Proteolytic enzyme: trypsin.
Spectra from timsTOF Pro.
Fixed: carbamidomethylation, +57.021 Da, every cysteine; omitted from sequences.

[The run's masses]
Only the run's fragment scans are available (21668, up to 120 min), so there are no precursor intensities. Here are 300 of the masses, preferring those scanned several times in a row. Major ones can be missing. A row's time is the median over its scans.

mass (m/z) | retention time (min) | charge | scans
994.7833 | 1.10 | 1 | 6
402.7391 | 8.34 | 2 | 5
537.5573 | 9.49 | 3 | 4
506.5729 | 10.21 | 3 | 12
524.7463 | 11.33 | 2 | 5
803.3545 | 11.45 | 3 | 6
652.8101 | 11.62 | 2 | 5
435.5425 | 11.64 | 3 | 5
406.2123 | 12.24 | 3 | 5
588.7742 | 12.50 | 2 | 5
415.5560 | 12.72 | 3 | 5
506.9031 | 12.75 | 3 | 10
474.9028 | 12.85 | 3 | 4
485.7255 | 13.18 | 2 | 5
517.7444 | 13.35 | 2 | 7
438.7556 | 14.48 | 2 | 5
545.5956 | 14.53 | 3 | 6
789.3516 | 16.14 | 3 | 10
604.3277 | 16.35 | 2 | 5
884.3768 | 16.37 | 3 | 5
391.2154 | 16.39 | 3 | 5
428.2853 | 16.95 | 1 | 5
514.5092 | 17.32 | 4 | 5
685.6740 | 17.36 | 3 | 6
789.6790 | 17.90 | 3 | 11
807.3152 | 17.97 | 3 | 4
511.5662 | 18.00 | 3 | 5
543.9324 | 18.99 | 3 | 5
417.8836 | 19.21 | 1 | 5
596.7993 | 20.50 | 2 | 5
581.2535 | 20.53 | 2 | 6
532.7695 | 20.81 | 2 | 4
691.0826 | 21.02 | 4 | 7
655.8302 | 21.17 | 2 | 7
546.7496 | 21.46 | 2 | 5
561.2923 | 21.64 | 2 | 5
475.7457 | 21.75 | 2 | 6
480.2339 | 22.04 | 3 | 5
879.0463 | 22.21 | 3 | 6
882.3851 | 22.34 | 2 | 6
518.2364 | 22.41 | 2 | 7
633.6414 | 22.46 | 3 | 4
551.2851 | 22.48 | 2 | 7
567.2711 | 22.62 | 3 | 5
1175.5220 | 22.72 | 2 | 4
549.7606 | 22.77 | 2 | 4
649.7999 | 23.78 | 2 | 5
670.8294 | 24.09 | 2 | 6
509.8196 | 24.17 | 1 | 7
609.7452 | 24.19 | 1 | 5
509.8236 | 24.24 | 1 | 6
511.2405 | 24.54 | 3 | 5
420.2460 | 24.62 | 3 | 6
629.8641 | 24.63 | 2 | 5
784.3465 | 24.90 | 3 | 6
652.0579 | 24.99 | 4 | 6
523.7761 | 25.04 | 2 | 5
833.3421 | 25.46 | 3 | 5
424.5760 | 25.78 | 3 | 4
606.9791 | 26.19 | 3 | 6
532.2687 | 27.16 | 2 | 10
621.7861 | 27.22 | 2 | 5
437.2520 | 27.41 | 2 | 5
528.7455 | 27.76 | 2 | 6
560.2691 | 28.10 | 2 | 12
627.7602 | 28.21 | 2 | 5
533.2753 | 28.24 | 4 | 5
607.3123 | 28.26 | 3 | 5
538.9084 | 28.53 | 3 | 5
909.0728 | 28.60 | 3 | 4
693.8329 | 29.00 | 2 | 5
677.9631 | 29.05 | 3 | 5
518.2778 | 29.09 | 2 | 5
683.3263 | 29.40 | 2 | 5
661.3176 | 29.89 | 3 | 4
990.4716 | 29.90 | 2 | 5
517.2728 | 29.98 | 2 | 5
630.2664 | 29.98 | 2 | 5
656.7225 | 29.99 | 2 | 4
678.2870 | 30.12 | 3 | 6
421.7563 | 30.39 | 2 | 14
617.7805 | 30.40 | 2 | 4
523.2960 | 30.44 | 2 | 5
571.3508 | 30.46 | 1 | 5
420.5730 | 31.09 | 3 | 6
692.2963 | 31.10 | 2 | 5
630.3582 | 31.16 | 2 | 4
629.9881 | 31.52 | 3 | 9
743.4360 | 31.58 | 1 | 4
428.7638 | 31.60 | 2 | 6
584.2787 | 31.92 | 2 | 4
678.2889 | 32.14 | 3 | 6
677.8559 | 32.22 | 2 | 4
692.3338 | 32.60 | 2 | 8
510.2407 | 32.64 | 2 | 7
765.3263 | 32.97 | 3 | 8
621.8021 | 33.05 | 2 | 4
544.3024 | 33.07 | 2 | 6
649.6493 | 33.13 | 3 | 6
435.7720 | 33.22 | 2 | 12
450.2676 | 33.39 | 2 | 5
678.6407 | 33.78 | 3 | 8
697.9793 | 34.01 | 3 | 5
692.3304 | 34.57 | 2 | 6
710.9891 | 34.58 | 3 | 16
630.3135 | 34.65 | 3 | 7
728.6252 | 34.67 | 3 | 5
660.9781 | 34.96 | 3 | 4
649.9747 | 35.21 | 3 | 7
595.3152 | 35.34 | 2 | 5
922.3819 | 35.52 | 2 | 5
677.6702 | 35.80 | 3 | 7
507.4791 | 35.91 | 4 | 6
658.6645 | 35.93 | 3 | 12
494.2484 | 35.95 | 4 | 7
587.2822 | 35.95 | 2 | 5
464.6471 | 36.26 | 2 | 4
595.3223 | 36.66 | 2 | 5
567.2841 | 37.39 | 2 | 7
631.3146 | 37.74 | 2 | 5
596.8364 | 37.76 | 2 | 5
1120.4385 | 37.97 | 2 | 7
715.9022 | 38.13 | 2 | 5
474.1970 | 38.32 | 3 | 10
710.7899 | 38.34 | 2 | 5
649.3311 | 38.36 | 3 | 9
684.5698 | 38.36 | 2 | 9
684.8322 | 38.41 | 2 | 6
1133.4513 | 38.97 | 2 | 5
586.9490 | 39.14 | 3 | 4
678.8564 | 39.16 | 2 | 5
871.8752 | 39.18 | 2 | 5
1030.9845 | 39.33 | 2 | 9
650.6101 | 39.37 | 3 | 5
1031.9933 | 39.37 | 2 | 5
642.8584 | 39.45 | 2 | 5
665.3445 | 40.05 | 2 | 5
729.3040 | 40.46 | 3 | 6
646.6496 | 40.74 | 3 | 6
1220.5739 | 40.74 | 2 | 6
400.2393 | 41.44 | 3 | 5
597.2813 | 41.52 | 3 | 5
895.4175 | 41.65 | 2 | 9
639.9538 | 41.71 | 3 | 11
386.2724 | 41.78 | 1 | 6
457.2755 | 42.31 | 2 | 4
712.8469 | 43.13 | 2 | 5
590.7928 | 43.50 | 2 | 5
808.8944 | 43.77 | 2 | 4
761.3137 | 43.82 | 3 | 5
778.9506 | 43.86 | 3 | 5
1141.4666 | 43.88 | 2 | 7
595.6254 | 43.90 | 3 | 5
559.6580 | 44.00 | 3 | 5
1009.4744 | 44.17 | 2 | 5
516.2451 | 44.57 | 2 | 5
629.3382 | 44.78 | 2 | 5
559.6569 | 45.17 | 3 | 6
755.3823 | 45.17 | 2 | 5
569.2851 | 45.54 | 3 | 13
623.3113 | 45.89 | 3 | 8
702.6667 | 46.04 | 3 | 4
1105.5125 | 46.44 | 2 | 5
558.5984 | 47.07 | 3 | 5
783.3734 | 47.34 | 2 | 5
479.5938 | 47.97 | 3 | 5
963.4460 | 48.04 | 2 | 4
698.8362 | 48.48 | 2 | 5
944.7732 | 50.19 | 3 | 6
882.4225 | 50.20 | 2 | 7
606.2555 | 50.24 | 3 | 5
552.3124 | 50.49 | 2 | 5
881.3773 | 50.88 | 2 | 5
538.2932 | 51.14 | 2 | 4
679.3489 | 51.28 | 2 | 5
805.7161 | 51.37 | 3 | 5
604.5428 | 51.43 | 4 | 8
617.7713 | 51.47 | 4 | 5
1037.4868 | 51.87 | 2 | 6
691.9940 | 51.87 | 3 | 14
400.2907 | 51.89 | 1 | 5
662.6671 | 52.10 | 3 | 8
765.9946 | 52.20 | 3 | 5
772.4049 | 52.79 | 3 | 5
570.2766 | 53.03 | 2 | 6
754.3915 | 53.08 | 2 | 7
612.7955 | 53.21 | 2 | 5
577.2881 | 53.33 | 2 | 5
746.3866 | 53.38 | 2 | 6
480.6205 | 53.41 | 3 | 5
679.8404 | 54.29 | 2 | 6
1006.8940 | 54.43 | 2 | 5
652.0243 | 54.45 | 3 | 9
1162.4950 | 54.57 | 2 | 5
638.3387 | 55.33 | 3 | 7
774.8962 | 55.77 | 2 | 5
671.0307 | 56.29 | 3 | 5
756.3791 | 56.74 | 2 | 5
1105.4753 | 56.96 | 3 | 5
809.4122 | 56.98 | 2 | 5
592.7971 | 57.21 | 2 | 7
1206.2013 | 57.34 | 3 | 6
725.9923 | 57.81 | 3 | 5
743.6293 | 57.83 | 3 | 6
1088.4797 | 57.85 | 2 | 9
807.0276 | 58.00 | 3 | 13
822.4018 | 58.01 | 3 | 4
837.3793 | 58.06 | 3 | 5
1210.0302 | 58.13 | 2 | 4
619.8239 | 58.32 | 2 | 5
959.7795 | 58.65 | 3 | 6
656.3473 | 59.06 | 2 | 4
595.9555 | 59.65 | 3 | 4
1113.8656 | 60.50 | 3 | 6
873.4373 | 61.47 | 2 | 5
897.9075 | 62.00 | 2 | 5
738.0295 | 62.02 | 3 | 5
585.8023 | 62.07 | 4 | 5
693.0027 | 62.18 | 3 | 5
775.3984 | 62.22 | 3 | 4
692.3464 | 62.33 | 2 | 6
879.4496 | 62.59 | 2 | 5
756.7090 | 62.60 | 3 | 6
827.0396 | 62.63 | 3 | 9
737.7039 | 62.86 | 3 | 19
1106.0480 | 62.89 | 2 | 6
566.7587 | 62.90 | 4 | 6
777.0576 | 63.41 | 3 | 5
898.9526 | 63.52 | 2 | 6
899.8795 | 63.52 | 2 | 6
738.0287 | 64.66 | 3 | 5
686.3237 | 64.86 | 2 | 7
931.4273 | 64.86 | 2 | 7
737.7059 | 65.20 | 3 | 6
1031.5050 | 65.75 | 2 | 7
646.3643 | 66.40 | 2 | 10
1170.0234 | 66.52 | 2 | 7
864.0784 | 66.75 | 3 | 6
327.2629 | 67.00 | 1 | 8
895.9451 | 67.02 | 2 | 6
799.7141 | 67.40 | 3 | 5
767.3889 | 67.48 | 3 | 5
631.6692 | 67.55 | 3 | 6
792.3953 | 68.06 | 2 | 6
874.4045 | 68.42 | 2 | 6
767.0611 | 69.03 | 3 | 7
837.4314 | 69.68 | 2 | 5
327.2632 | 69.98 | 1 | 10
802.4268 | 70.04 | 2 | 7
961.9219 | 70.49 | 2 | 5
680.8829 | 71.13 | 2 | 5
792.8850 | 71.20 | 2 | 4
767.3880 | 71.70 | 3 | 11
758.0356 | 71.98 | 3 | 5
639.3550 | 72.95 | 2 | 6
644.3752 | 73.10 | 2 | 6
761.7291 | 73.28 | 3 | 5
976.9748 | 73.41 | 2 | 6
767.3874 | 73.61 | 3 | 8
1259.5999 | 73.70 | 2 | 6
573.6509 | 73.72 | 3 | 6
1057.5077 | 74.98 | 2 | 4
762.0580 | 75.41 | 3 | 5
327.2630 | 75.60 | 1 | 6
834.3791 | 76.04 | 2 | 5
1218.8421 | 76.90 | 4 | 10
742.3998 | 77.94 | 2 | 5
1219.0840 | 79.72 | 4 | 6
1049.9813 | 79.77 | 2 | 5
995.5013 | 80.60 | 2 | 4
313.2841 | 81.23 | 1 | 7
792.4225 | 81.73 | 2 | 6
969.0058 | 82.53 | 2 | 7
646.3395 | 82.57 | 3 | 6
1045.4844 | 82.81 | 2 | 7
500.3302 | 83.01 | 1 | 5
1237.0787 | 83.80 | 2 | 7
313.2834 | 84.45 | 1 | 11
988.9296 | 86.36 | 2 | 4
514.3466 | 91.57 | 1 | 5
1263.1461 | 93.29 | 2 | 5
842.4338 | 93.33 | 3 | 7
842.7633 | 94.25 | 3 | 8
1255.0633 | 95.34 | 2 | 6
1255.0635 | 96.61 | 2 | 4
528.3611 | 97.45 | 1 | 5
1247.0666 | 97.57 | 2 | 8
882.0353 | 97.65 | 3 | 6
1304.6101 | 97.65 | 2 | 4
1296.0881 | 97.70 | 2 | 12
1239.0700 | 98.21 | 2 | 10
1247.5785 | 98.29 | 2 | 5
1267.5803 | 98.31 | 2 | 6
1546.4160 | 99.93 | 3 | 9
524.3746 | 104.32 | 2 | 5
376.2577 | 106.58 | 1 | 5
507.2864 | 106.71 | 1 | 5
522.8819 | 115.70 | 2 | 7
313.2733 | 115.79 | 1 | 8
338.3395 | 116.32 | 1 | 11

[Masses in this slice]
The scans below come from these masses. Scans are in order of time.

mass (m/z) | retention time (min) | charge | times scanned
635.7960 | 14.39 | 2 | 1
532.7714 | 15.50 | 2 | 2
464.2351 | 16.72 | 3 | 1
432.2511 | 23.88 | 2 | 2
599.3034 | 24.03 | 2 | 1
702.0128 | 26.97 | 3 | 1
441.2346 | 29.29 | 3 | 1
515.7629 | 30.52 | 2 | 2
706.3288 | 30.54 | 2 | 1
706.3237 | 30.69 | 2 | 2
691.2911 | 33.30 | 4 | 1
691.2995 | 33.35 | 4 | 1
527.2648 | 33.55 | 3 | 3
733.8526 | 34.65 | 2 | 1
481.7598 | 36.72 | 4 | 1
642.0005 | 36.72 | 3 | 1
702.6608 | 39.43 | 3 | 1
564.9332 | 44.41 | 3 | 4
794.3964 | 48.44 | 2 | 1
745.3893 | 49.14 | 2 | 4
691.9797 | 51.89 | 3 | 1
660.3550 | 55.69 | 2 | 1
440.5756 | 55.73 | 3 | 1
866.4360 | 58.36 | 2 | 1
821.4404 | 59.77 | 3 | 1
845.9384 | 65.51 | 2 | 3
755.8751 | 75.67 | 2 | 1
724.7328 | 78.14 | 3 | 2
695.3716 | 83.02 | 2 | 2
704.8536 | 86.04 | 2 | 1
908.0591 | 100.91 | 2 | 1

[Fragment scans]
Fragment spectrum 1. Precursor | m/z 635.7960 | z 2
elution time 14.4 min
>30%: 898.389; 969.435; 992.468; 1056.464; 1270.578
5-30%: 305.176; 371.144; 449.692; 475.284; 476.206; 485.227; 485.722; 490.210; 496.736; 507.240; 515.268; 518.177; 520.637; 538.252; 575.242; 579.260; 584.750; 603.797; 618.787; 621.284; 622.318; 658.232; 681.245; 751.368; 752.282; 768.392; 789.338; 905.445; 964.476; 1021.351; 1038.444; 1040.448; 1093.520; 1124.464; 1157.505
Peak identities: 305.18 is y3, 475.28 is y5, 476.21 is y9-H2O^2, 485.23 is y9^2, 579.26 is y11^2, 603.80 is precursor-CH4SO^2, 622.32 is y6, 751.37 is y7, 898.39 is y8, 969.44 is y9, 992.47 is y10-CH4SO, 1038.44 is y10-H2O, 1056.46 is y10, 1157.51 is y11
Top hit: ITSAM(ox)EM(ox)VAASK
Conf.: 0.99

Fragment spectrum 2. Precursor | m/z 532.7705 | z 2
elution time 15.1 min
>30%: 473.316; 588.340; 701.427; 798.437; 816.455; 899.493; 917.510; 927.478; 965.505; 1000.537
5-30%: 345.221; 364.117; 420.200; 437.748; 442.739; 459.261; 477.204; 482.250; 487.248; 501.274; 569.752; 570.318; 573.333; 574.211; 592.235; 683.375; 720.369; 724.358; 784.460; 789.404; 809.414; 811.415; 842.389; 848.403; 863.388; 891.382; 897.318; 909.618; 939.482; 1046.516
Peak identities: 364.12 is b3, 459.26 is y8^2, 473.32 is y4, 477.20 is b4, 574.21 is b5-H2O, 588.34 is y5, 592.24 is b5, 701.43 is y6, 798.44 is y7-H2O, 816.46 is y7, 899.49 is y8-H2O, 917.51 is y8
Top hit: M(ox)TDLDLRGK
Conf.: 0.99

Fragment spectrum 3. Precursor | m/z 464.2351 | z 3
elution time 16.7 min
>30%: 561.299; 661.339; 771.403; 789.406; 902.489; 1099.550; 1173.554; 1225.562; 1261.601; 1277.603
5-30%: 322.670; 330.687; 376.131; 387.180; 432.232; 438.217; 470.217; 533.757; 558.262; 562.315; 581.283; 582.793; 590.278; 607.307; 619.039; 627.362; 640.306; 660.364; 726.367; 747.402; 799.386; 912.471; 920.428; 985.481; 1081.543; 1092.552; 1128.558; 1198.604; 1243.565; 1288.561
Peak identities: 330.69 is y5^2, 561.30 is y4, 660.36 is y5, 771.40 is y6-H2O, 789.41 is y6, 902.49 is y7, 1277.60 is y10
Top hit: INNM(ox)LEVEREK
Conf.: 0.99

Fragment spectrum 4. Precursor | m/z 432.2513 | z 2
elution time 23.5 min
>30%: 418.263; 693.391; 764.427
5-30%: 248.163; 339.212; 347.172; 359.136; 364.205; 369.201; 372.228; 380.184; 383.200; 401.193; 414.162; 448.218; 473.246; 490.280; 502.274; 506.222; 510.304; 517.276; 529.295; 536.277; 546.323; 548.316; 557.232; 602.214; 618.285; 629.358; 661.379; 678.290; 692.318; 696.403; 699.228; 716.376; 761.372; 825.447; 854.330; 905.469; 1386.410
Peak identities: 248.16 is y2, 347.17 is internal-AFQ, 418.26 is y4, 517.28 is b5, 529.30 is y5-NH3, 546.32 is y5, 693.39 is y6, 764.43 is y7
Top hit: VAFQAVTK
Conf.: 0.99

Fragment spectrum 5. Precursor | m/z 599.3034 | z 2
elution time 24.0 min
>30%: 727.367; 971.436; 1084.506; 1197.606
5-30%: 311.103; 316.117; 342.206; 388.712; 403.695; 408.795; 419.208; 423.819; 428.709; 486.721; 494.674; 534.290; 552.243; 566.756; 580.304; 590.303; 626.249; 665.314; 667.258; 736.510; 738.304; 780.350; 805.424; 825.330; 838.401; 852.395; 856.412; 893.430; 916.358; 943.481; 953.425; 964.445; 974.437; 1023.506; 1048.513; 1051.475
Peak identities: 342.21 is b3, 428.71 is y8^2, 590.30 is y6, 665.31 is b6, 727.37 is y7, 838.40 is y8-H2O, 856.41 is y8, 893.43 is b8, 953.43 is y9-H2O, 971.44 is y9, 1084.51 is y10, 1197.61 is precursor
Top hit: LIDEHGLDASK
Conf.: 0.99

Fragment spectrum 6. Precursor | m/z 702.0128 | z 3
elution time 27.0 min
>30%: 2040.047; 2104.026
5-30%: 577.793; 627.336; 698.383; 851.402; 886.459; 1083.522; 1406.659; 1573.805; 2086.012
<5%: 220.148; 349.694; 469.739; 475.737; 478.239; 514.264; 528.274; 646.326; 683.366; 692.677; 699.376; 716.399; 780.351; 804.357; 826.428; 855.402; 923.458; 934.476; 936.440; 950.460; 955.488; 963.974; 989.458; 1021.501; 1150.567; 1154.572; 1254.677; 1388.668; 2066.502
Peak identities: 349.69 is b6^2, 469.74 is b8-NH3^2, 475.74 is y8^2, 478.24 is b8^2, 514.26 is b4, 577.79 is b10^2, 627.34 is b5, 698.38 is b6, 780.35 is y6, 826.43 is b7, 851.40 is y7, 950.46 is y8, 955.49 is b8, 1021.50 is y9, 1083.52 is b9, 1154.57 is b10, 1388.67 is y12-H2O, 1406.66 is y12, 2104.03 is precursor
Top hit: RDLELAQEQAVANM(ox)RESK
Conf.: 0.90

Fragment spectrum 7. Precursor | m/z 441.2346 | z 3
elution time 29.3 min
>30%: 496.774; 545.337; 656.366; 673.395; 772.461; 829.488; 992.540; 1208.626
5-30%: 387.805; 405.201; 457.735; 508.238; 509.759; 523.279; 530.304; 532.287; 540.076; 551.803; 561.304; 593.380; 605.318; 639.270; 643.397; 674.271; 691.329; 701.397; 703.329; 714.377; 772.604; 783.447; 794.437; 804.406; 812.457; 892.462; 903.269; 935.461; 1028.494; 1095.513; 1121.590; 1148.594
Peak identities: 496.77 is y8^2, 545.34 is y4, 561.30 is y9^2, 656.37 is y5-NH3, 673.40 is y5, 772.46 is y6, 812.46 is y7-NH3, 829.49 is y7, 992.54 is y8, 1121.59 is y9, 1208.63 is y10
Top hit: LSEYGVQLREK
Conf.: 0.99

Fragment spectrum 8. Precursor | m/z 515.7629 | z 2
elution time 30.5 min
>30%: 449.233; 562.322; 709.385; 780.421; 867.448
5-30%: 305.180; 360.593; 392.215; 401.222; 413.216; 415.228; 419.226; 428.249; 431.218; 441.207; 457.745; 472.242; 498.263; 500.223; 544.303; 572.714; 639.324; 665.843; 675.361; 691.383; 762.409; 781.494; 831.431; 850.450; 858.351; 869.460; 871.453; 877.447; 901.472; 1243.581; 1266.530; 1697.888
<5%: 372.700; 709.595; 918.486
Peak identities: 305.18 is y3, 392.22 is y4, 419.23 is internal-SAFL, 431.22 is y5-H2O, 449.23 is y5, 544.30 is y6-H2O, 562.32 is y6, 639.32 is b6, 691.38 is y7-H2O, 709.39 is y7, 762.41 is y8-H2O, 780.42 is y8, 867.45 is y9
Top hit: YSAFLGSTGK
Conf.: 0.99

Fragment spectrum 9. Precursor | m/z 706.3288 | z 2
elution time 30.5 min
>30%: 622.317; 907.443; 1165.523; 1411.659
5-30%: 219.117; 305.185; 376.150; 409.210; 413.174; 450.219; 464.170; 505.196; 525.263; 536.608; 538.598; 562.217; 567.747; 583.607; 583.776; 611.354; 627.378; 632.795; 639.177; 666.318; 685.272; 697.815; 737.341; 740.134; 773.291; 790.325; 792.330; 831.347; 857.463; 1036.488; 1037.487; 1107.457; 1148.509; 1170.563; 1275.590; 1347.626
Peak identities: 219.12 is a2, 305.19 is y3, 376.15 is b3, 505.20 is b4, 525.26 is y5, 562.22 is b5, 622.32 is y6, 632.80 is y12^2, 697.82 is precursor-NH3^2, 737.34 is y7, 790.33 is b7, 907.44 is y9, 1036.49 is y10, 1107.46 is b10, 1148.51 is y11-NH3, 1165.52 is y11
Top hit: M(ox)VEEGIDPGYASK
Conf.: 0.99

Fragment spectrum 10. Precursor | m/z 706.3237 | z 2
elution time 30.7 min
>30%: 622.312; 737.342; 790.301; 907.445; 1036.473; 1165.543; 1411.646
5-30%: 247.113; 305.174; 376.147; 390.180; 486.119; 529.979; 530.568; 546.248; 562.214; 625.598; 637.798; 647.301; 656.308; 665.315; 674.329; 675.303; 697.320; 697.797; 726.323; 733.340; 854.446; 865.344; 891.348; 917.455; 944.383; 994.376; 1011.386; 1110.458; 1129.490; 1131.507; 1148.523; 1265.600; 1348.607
Same precursor as scan 9 and at about the same time. The peaks in common include scan 9's b3, b5, y6, y7, y9, y10 and y11.
Peak identities: 247.11 is b2, 305.17 is y3, 376.15 is b3, 562.21 is b5, 622.31 is y6, 647.30 is a6, 675.30 is b6, 697.32 is precursor-H2O^2, 697.80 is precursor-NH3^2, 726.32 is b7-CH4SO, 737.34 is y7, 907.45 is y9, 944.38 is b9, 1036.47 is y10, 1148.52 is y11-NH3, 1165.54 is y11
Top hit: M(ox)VEEGIDPGYASK
Conf.: 0.99

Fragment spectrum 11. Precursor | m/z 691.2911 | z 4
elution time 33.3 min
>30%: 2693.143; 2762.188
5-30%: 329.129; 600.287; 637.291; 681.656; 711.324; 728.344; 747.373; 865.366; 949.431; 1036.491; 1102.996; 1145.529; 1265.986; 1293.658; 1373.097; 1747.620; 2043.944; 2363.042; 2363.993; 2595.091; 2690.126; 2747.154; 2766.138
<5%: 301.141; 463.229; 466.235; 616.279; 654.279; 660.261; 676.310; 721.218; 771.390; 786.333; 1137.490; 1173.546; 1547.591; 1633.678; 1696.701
Peak identities: 329.13 is b3, 463.23 is y4, 600.29 is y5, 637.29 is y12^2, 681.66 is y19^3, 711.32 is y6-NH3, 728.34 is y6, 786.33 is b22^3, 865.37 is y23^3, 1145.53 is y10, 2363.04 is y21, 2762.19 is precursor
Top hit: APCACCPSCRLGVGASCGIQHGVCK
Conf.: 0.90

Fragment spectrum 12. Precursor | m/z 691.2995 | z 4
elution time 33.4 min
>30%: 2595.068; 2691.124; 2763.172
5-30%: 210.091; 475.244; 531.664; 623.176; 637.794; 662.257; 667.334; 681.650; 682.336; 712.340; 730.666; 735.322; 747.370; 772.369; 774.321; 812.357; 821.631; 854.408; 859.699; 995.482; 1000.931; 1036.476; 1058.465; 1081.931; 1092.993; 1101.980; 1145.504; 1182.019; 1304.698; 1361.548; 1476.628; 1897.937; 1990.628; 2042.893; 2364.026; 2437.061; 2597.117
Peak identities: 681.65 is y19^3, 1092.99 is y20-H2O^2, 1145.50 is y10, 1182.02 is y21^2, 2691.12 is y24
Top hit: APCACCPSCRLGVGASCGIQHGVCK
Conf.: 0.60

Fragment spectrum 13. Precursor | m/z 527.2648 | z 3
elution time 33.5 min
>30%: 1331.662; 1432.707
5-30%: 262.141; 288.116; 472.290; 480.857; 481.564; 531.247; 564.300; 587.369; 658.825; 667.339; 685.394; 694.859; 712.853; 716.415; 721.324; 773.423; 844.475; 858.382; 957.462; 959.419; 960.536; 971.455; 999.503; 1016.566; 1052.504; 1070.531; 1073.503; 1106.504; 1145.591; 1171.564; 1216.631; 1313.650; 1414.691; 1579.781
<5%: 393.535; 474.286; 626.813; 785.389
Peak identities: 262.14 is y2, 288.12 is internal-TDA, 474.29 is y4, 564.30 is y10-H2O^2, 587.37 is y5, 716.42 is y6, 1016.57 is y9, 1106.50 is b10, 1145.59 is y10, 1216.63 is y11, 1313.65 is y12-H2O, 1331.66 is y12, 1414.69 is y13-H2O, 1432.71 is y13, 1579.78 is precursor
Top hit: FTDAEGDKEIIVDK
Conf.: 0.99

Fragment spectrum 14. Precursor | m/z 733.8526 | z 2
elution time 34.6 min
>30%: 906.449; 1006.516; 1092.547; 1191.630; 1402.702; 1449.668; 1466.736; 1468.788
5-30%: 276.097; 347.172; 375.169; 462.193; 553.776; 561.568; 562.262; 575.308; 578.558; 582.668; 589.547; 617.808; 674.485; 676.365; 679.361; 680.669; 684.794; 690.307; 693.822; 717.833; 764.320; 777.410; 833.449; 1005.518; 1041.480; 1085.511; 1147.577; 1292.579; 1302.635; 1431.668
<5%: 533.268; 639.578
Peak identities: 276.10 is b2, 347.17 is a3, 375.17 is b3, 462.19 is b4, 575.31 is y5, 676.37 is y6, 690.31 is b6, 777.41 is y7, 906.45 is y8, 1005.52 is y9, 1092.55 is y10, 1191.63 is y11, 1292.58 is b12, 1302.64 is y12-NH3
Top hit: M(ox)QVSVETTSALER
Conf.: 0.99

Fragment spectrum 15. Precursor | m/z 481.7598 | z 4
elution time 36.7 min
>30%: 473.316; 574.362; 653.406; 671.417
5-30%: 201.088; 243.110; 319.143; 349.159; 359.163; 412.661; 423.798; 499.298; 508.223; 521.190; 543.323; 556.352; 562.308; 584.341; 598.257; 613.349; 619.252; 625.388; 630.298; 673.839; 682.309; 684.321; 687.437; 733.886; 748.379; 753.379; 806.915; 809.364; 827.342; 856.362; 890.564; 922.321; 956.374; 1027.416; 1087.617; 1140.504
Peak identities: 473.32 is y4, 556.35 is y5-H2O, 574.36 is y5, 653.41 is y6-H2O, 671.42 is y6, 1140.50 is b11
Top hit: LAEGAHNQFGDLPTVARK
Conf.: 0.60

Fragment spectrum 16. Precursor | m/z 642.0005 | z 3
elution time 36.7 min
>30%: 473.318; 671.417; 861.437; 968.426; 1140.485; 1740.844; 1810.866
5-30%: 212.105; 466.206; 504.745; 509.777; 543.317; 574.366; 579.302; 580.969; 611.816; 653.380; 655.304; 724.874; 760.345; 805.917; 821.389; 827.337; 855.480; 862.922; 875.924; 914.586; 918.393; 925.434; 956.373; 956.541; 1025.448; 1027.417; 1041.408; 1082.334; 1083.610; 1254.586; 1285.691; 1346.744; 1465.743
Peak identities: 473.32 is y4, 543.32 is y10-H2O^2, 574.37 is y5, 671.42 is y6, 805.92 is y15^2, 821.39 is b8, 861.44 is y16-H2O^2, 956.54 is y9, 1140.49 is b11, 1465.74 is y13-NH3
Top hit: LAEGAHNQFGDLPTVARK
Conf.: 0.90

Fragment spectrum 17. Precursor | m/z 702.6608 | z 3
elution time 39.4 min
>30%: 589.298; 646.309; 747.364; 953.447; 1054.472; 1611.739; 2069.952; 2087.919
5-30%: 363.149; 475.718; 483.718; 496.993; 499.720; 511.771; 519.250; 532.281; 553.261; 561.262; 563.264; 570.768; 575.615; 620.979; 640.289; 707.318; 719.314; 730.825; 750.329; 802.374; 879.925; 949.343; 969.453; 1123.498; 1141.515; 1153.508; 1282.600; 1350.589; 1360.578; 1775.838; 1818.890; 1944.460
Peak identities: 532.28 is y6, 589.30 is y7, 707.32 is b6, 730.83 is b12^2, 747.36 is y9, 750.33 is b13-H2O^2, 879.93 is y17-NH3^2, 953.45 is b8, 1054.47 is b9, 1123.50 is b10-H2O, 1141.52 is b10, 1153.51 is y12, 1282.60 is y13-H2O, 1775.84 is y17
Top hit: SDQYGRVFTSW(diox)TGGGAAASR
Conf.: 0.40

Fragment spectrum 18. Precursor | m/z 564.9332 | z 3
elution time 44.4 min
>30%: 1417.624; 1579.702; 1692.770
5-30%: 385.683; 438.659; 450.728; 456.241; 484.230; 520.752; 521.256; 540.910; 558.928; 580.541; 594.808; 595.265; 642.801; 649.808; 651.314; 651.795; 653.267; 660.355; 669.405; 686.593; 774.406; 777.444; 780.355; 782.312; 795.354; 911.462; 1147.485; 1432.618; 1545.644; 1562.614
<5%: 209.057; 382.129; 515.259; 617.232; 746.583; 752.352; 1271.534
Peak identities: 382.13 is internal-DHE, 456.24 is b7^2, 520.75 is b8^2, 558.93 is precursor-H2O^3, 642.80 is b10-H2O^2, 651.80 is b10^2, 653.27 is y5, 774.41 is b6, 782.31 is y6, 911.46 is b7, 1147.49 is y9, 1417.62 is b11, 1432.62 is y11, 1579.70 is y12, 1692.77 is precursor
Top hit: LFERIDHEFDDEK
Conf.: 0.99

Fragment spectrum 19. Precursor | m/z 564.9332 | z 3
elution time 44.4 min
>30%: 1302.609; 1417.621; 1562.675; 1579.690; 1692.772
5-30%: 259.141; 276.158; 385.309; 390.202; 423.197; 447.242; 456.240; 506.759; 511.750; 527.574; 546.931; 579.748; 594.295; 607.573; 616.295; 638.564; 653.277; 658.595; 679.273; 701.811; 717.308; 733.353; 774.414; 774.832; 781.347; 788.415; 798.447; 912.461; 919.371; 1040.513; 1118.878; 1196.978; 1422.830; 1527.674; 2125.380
Same precursor as scan 18 and at about the same time. Recurring here: scan 18's b6, b7^2, y5 and y12.
Peak identities: 276.16 is y2, 390.20 is b3, 456.24 is b7^2, 594.30 is b9^2, 653.28 is y5, 774.41 is b6, 781.35 is y12-H2O^2, 919.37 is y7, 1040.51 is b8, 1302.61 is b10, 1562.68 is y12-NH3, 1579.69 is y12
Top hit: LFERIDHEFDDEK
Conf.: 0.99

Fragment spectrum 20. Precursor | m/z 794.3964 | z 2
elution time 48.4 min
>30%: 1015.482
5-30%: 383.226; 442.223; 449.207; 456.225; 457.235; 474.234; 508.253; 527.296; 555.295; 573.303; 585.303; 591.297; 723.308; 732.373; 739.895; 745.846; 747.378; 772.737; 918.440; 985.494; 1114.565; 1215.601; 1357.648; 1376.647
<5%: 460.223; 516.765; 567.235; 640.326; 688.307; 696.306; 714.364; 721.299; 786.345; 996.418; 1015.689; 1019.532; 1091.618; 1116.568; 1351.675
Peak identities: 456.23 is b4-H2O, 474.23 is b4, 508.25 is y10^2, 555.30 is b5-H2O, 573.30 is b5, 585.30 is y6, 688.31 is y13^2, 732.37 is y7, 918.44 is y9, 985.49 is b9-H2O, 1015.48 is y10, 1114.57 is y11, 1215.60 is y12, 1357.65 is y13-H2O
Top hit: VICTVPGEFPGAGQR
Conf.: 0.90

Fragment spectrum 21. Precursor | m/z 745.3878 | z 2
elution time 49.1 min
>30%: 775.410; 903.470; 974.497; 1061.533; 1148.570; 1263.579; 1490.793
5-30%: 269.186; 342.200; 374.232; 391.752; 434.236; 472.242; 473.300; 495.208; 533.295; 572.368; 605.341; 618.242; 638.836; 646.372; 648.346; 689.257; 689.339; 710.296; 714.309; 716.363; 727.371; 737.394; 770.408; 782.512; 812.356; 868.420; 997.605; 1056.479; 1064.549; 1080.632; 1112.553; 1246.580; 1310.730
Peak identities: 342.20 is b3, 533.30 is y5, 646.37 is y6, 775.41 is y7, 903.47 is y8, 974.50 is y9, 1061.53 is y10, 1148.57 is y11, 1246.58 is y12-NH3, 1263.58 is y12
Top hit: LIDSSAQEIVDTAK
Conf.: 0.99

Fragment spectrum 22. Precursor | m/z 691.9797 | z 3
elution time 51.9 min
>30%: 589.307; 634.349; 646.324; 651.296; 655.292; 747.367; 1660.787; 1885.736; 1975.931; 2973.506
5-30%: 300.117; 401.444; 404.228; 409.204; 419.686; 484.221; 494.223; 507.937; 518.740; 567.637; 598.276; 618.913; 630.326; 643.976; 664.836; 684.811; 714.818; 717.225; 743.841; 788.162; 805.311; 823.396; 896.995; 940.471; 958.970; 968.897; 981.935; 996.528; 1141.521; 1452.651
Peak identities: 404.23 is y4, 518.74 is b9-H2O^2, 589.31 is y7, 646.32 is y8, 655.29 is b11-H2O^2, 714.82 is b12^2, 747.37 is y9, 1141.52 is b10
Top hit: SDQYGRVFTSWTGGGAAASR
Conf.: 0.90

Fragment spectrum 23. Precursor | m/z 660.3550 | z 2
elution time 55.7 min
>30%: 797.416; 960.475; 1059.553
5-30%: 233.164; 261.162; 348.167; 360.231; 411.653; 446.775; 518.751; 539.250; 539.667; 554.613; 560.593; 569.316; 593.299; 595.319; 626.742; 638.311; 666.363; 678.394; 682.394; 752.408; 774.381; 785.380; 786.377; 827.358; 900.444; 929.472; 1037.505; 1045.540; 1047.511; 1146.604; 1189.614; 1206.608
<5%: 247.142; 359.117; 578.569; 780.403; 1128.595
Peak identities: 233.16 is a2, 247.14 is internal-FV, 261.16 is b2, 360.23 is b3, 569.32 is y5, 638.31 is b5, 682.39 is y6, 780.40 is y7-NH3, 797.42 is y7, 960.48 is y8, 1059.55 is y9, 1189.61 is y10-NH3, 1206.61 is y10
Top hit: IFVYDLSHAVR
Conf.: 0.99

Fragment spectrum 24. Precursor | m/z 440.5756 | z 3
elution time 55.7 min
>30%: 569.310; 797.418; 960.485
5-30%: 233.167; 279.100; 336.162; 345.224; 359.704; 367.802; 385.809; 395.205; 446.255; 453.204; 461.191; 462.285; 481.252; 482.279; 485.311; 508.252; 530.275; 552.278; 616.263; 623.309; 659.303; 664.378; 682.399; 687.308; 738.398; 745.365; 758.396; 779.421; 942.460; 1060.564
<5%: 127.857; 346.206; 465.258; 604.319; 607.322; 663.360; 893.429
Same neutral mass as scan 23, at another charge and at about the same time. The peaks in common include that scan's y5, y6, y7 and y8.
Peak identities: 233.17 is a2, 345.22 is y3, 453.20 is internal-DLSH, 465.26 is y4-NH3, 482.28 is y4, 530.28 is y9^2, 552.28 is y5-NH3, 569.31 is y5, 664.38 is y6-H2O, 682.40 is y6, 779.42 is y7-H2O, 797.42 is y7, 942.46 is y8-H2O, 960.49 is y8
Top hit: IFVYDLSHAVR
Conf.: 0.99

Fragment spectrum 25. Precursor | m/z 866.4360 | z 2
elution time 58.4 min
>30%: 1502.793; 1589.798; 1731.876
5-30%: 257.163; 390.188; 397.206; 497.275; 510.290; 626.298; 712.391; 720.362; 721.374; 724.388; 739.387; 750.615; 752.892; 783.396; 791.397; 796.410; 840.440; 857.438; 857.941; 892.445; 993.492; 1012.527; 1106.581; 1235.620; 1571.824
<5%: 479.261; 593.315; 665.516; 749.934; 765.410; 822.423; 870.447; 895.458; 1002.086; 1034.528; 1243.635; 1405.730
Peak identities: 257.16 is y2-NH3, 397.21 is internal-PGIE, 479.26 is b6-H2O, 497.28 is b6, 510.29 is internal-PGIEL, 626.30 is b7, 720.36 is y6, 721.37 is b8-H2O, 739.39 is b8, 791.40 is y7, 822.42 is b9-H2O, 840.44 is b9, 857.44 is precursor-H2O^2, 857.94 is precursor-NH3^2, 892.45 is y8, 993.49 is y9, 1012.53 is b11, 1106.58 is y10, 1235.62 is y11, 1405.73 is y13, 1502.79 is y14, 1571.82 is y15-H2O, 1589.80 is y15, 1731.88 is precursor
Top hit: AASPGIELTTAPEGYVR
Conf.: 0.99

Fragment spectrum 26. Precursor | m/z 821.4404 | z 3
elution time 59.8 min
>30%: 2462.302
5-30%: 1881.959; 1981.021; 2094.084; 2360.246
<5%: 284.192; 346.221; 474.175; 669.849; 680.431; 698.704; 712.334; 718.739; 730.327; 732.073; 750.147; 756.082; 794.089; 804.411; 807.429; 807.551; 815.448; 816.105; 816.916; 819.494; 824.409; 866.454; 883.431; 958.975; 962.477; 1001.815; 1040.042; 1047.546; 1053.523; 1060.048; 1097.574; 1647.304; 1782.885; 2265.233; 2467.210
Peak identities: 680.43 is b7, 815.45 is precursor-H2O^3, 883.43 is y15-NH3^2, 962.48 is y8, 1047.55 is y18^2, 1782.89 is y15, 1881.96 is y16, 1981.02 is y17, 2094.08 is y18, 2462.30 is precursor
Top hit: TPAVLVVHENRGLNPYIEDVAR
Conf.: 0.60

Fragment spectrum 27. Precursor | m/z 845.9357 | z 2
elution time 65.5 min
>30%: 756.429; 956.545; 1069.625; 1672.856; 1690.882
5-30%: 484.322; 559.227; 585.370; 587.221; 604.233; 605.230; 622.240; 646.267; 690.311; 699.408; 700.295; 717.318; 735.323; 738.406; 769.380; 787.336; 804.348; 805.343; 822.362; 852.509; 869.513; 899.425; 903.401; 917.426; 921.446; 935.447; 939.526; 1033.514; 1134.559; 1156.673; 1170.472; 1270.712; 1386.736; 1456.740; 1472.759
Peak identities: 484.32 is y4, 585.37 is y5, 604.23 is b6-H2O, 622.24 is b6, 699.41 is y6, 717.32 is b7-H2O, 735.32 is b7, 738.41 is y7-H2O, 756.43 is y7, 804.35 is b8-H2O, 805.34 is b8-NH3, 822.36 is b8, 869.51 is y8, 917.43 is b9-H2O, 935.45 is b9, 939.53 is y9-NH3, 956.55 is y9, 1069.63 is y10, 1156.67 is y11, 1270.71 is y12, 1472.76 is y14
Top hit: AFSDNSLSIGNTPLVR
Conf.: 0.99

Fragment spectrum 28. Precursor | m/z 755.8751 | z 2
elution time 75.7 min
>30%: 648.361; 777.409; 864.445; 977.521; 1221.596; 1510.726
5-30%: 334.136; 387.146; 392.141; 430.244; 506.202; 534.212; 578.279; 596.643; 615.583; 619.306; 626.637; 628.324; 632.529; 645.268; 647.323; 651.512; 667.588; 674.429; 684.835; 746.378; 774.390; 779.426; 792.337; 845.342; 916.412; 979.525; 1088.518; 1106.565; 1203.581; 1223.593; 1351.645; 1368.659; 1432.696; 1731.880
Peak identities: 334.14 is internal-AFD, 392.14 is internal-FDE, 534.21 is b5, 648.36 is y6, 684.84 is y12^2, 777.41 is y7, 864.45 is y8, 916.41 is b9-H2O, 977.52 is y9, 1106.57 is y10, 1203.58 is y11-H2O, 1221.60 is y11, 1351.65 is y12-NH3, 1368.66 is y12, 1510.73 is precursor
Top hit: AAFDELSEAFSPVK
Conf.: 0.99

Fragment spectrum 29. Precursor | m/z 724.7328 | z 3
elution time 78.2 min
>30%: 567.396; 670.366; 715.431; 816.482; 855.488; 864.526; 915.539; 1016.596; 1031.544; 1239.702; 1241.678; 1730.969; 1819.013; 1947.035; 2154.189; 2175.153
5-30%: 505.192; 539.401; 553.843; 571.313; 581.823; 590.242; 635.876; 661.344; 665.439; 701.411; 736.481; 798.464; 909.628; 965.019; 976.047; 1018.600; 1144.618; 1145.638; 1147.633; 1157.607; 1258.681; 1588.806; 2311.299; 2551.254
Peak identities: no ion series assigned
Top hit: none found

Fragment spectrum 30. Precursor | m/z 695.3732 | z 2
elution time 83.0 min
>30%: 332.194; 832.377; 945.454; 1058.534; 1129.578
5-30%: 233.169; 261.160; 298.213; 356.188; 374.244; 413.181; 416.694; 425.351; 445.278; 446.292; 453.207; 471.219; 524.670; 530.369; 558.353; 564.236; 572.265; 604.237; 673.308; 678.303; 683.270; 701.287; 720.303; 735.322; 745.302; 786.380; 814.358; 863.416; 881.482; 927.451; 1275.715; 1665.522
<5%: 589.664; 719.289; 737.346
Peak identities: 233.17 is a2, 261.16 is b2, 332.19 is b3, 356.19 is y3, 416.69 is y7^2, 445.28 is b4, 453.21 is y4-H2O, 471.22 is y4, 530.37 is a5, 558.35 is b5, 572.27 is y5, 701.29 is internal-PYTDSH, 735.32 is y6, 814.36 is y7-H2O, 832.38 is y7, 927.45 is y8-H2O, 945.45 is y8, 1058.53 is y9, 1129.58 is y10
Top hit: FIALLPYTDSHL
Conf.: 0.99

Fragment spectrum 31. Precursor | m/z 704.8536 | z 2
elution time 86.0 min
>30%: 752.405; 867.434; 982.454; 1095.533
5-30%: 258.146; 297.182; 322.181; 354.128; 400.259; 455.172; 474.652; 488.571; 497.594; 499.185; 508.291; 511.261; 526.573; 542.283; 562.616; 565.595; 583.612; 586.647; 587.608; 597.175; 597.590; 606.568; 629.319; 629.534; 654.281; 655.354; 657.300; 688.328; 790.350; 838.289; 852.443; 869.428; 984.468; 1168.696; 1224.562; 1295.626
Peak identities: 322.18 is y2, 508.29 is y4, 542.28 is b5, 655.35 is y5, 657.30 is b6, 752.41 is y6, 867.43 is y7, 982.45 is y8, 1095.53 is y9, 1295.63 is y11
Top hit: LAELDDPFSVFR
Conf.: 0.99

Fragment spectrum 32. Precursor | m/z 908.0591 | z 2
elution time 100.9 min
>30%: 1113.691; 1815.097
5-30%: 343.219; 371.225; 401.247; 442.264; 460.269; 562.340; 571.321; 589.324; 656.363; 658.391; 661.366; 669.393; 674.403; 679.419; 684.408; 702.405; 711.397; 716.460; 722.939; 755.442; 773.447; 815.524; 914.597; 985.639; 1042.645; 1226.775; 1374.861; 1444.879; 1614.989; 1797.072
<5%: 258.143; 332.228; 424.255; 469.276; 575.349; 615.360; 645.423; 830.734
Peak identities: 258.14 is b3, 332.23 is y3, 371.23 is b4, 424.26 is b5-H2O, 442.26 is b5, 571.32 is b6-H2O, 589.32 is b6, 645.42 is y6, 684.41 is b7-H2O, 702.41 is b7, 716.46 is y7, 722.94 is y15^2, 755.44 is b8-H2O, 773.45 is b8, 815.52 is y8, 914.60 is y9, 985.64 is y10, 1042.65 is y11, 1113.69 is y12, 1226.78 is y13, 1444.88 is y15, 1614.99 is y17, 1815.10 is precursor
Top hit: TVGIAFLAGAVVASLLGKK
Conf.: 0.99

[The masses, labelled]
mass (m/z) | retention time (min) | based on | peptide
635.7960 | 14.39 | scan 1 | ITSAM(ox)EM(ox)VAASK
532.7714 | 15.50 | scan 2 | M(ox)TDLDLRGK
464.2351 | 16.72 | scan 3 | INNM(ox)LEVEREK
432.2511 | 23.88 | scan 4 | VAFQAVTK
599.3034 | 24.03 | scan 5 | LIDEHGLDASK
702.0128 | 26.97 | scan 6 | RDLELAQEQAVANM(ox)RESK
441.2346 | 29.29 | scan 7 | LSEYGVQLREK
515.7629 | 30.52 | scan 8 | YSAFLGSTGK
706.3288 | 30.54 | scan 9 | M(ox)VEEGIDPGYASK
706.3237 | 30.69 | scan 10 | M(ox)VEEGIDPGYASK
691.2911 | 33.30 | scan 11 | APCACCPSCRLGVGASCGIQHGVCK
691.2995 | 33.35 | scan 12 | APCACCPSCRLGVGASCGIQHGVCK (uncertain)
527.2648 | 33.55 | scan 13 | FTDAEGDKEIIVDK
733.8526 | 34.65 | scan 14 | M(ox)QVSVETTSALER
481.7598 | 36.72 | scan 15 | LAEGAHNQFGDLPTVARK (uncertain)
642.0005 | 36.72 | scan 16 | LAEGAHNQFGDLPTVARK
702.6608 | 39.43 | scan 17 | SDQYGRVFTSW(diox)TGGGAAASR (only a guess)
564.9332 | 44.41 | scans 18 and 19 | LFERIDHEFDDEK
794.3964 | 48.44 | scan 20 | VICTVPGEFPGAGQR
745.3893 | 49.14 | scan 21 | LIDSSAQEIVDTAK
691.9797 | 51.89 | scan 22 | SDQYGRVFTSWTGGGAAASR
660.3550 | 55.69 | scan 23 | IFVYDLSHAVR
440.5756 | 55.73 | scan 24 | IFVYDLSHAVR
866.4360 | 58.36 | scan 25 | AASPGIELTTAPEGYVR
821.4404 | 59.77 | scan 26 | TPAVLVVHENRGLNPYIEDVAR (uncertain)
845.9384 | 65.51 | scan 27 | AFSDNSLSIGNTPLVR
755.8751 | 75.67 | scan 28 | AAFDELSEAFSPVK
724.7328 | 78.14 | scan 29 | unknown
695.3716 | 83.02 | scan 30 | FIALLPYTDSHL
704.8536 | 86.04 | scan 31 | LAELDDPFSVFR
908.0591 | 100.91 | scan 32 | TVGIAFLAGAVVASLLGKK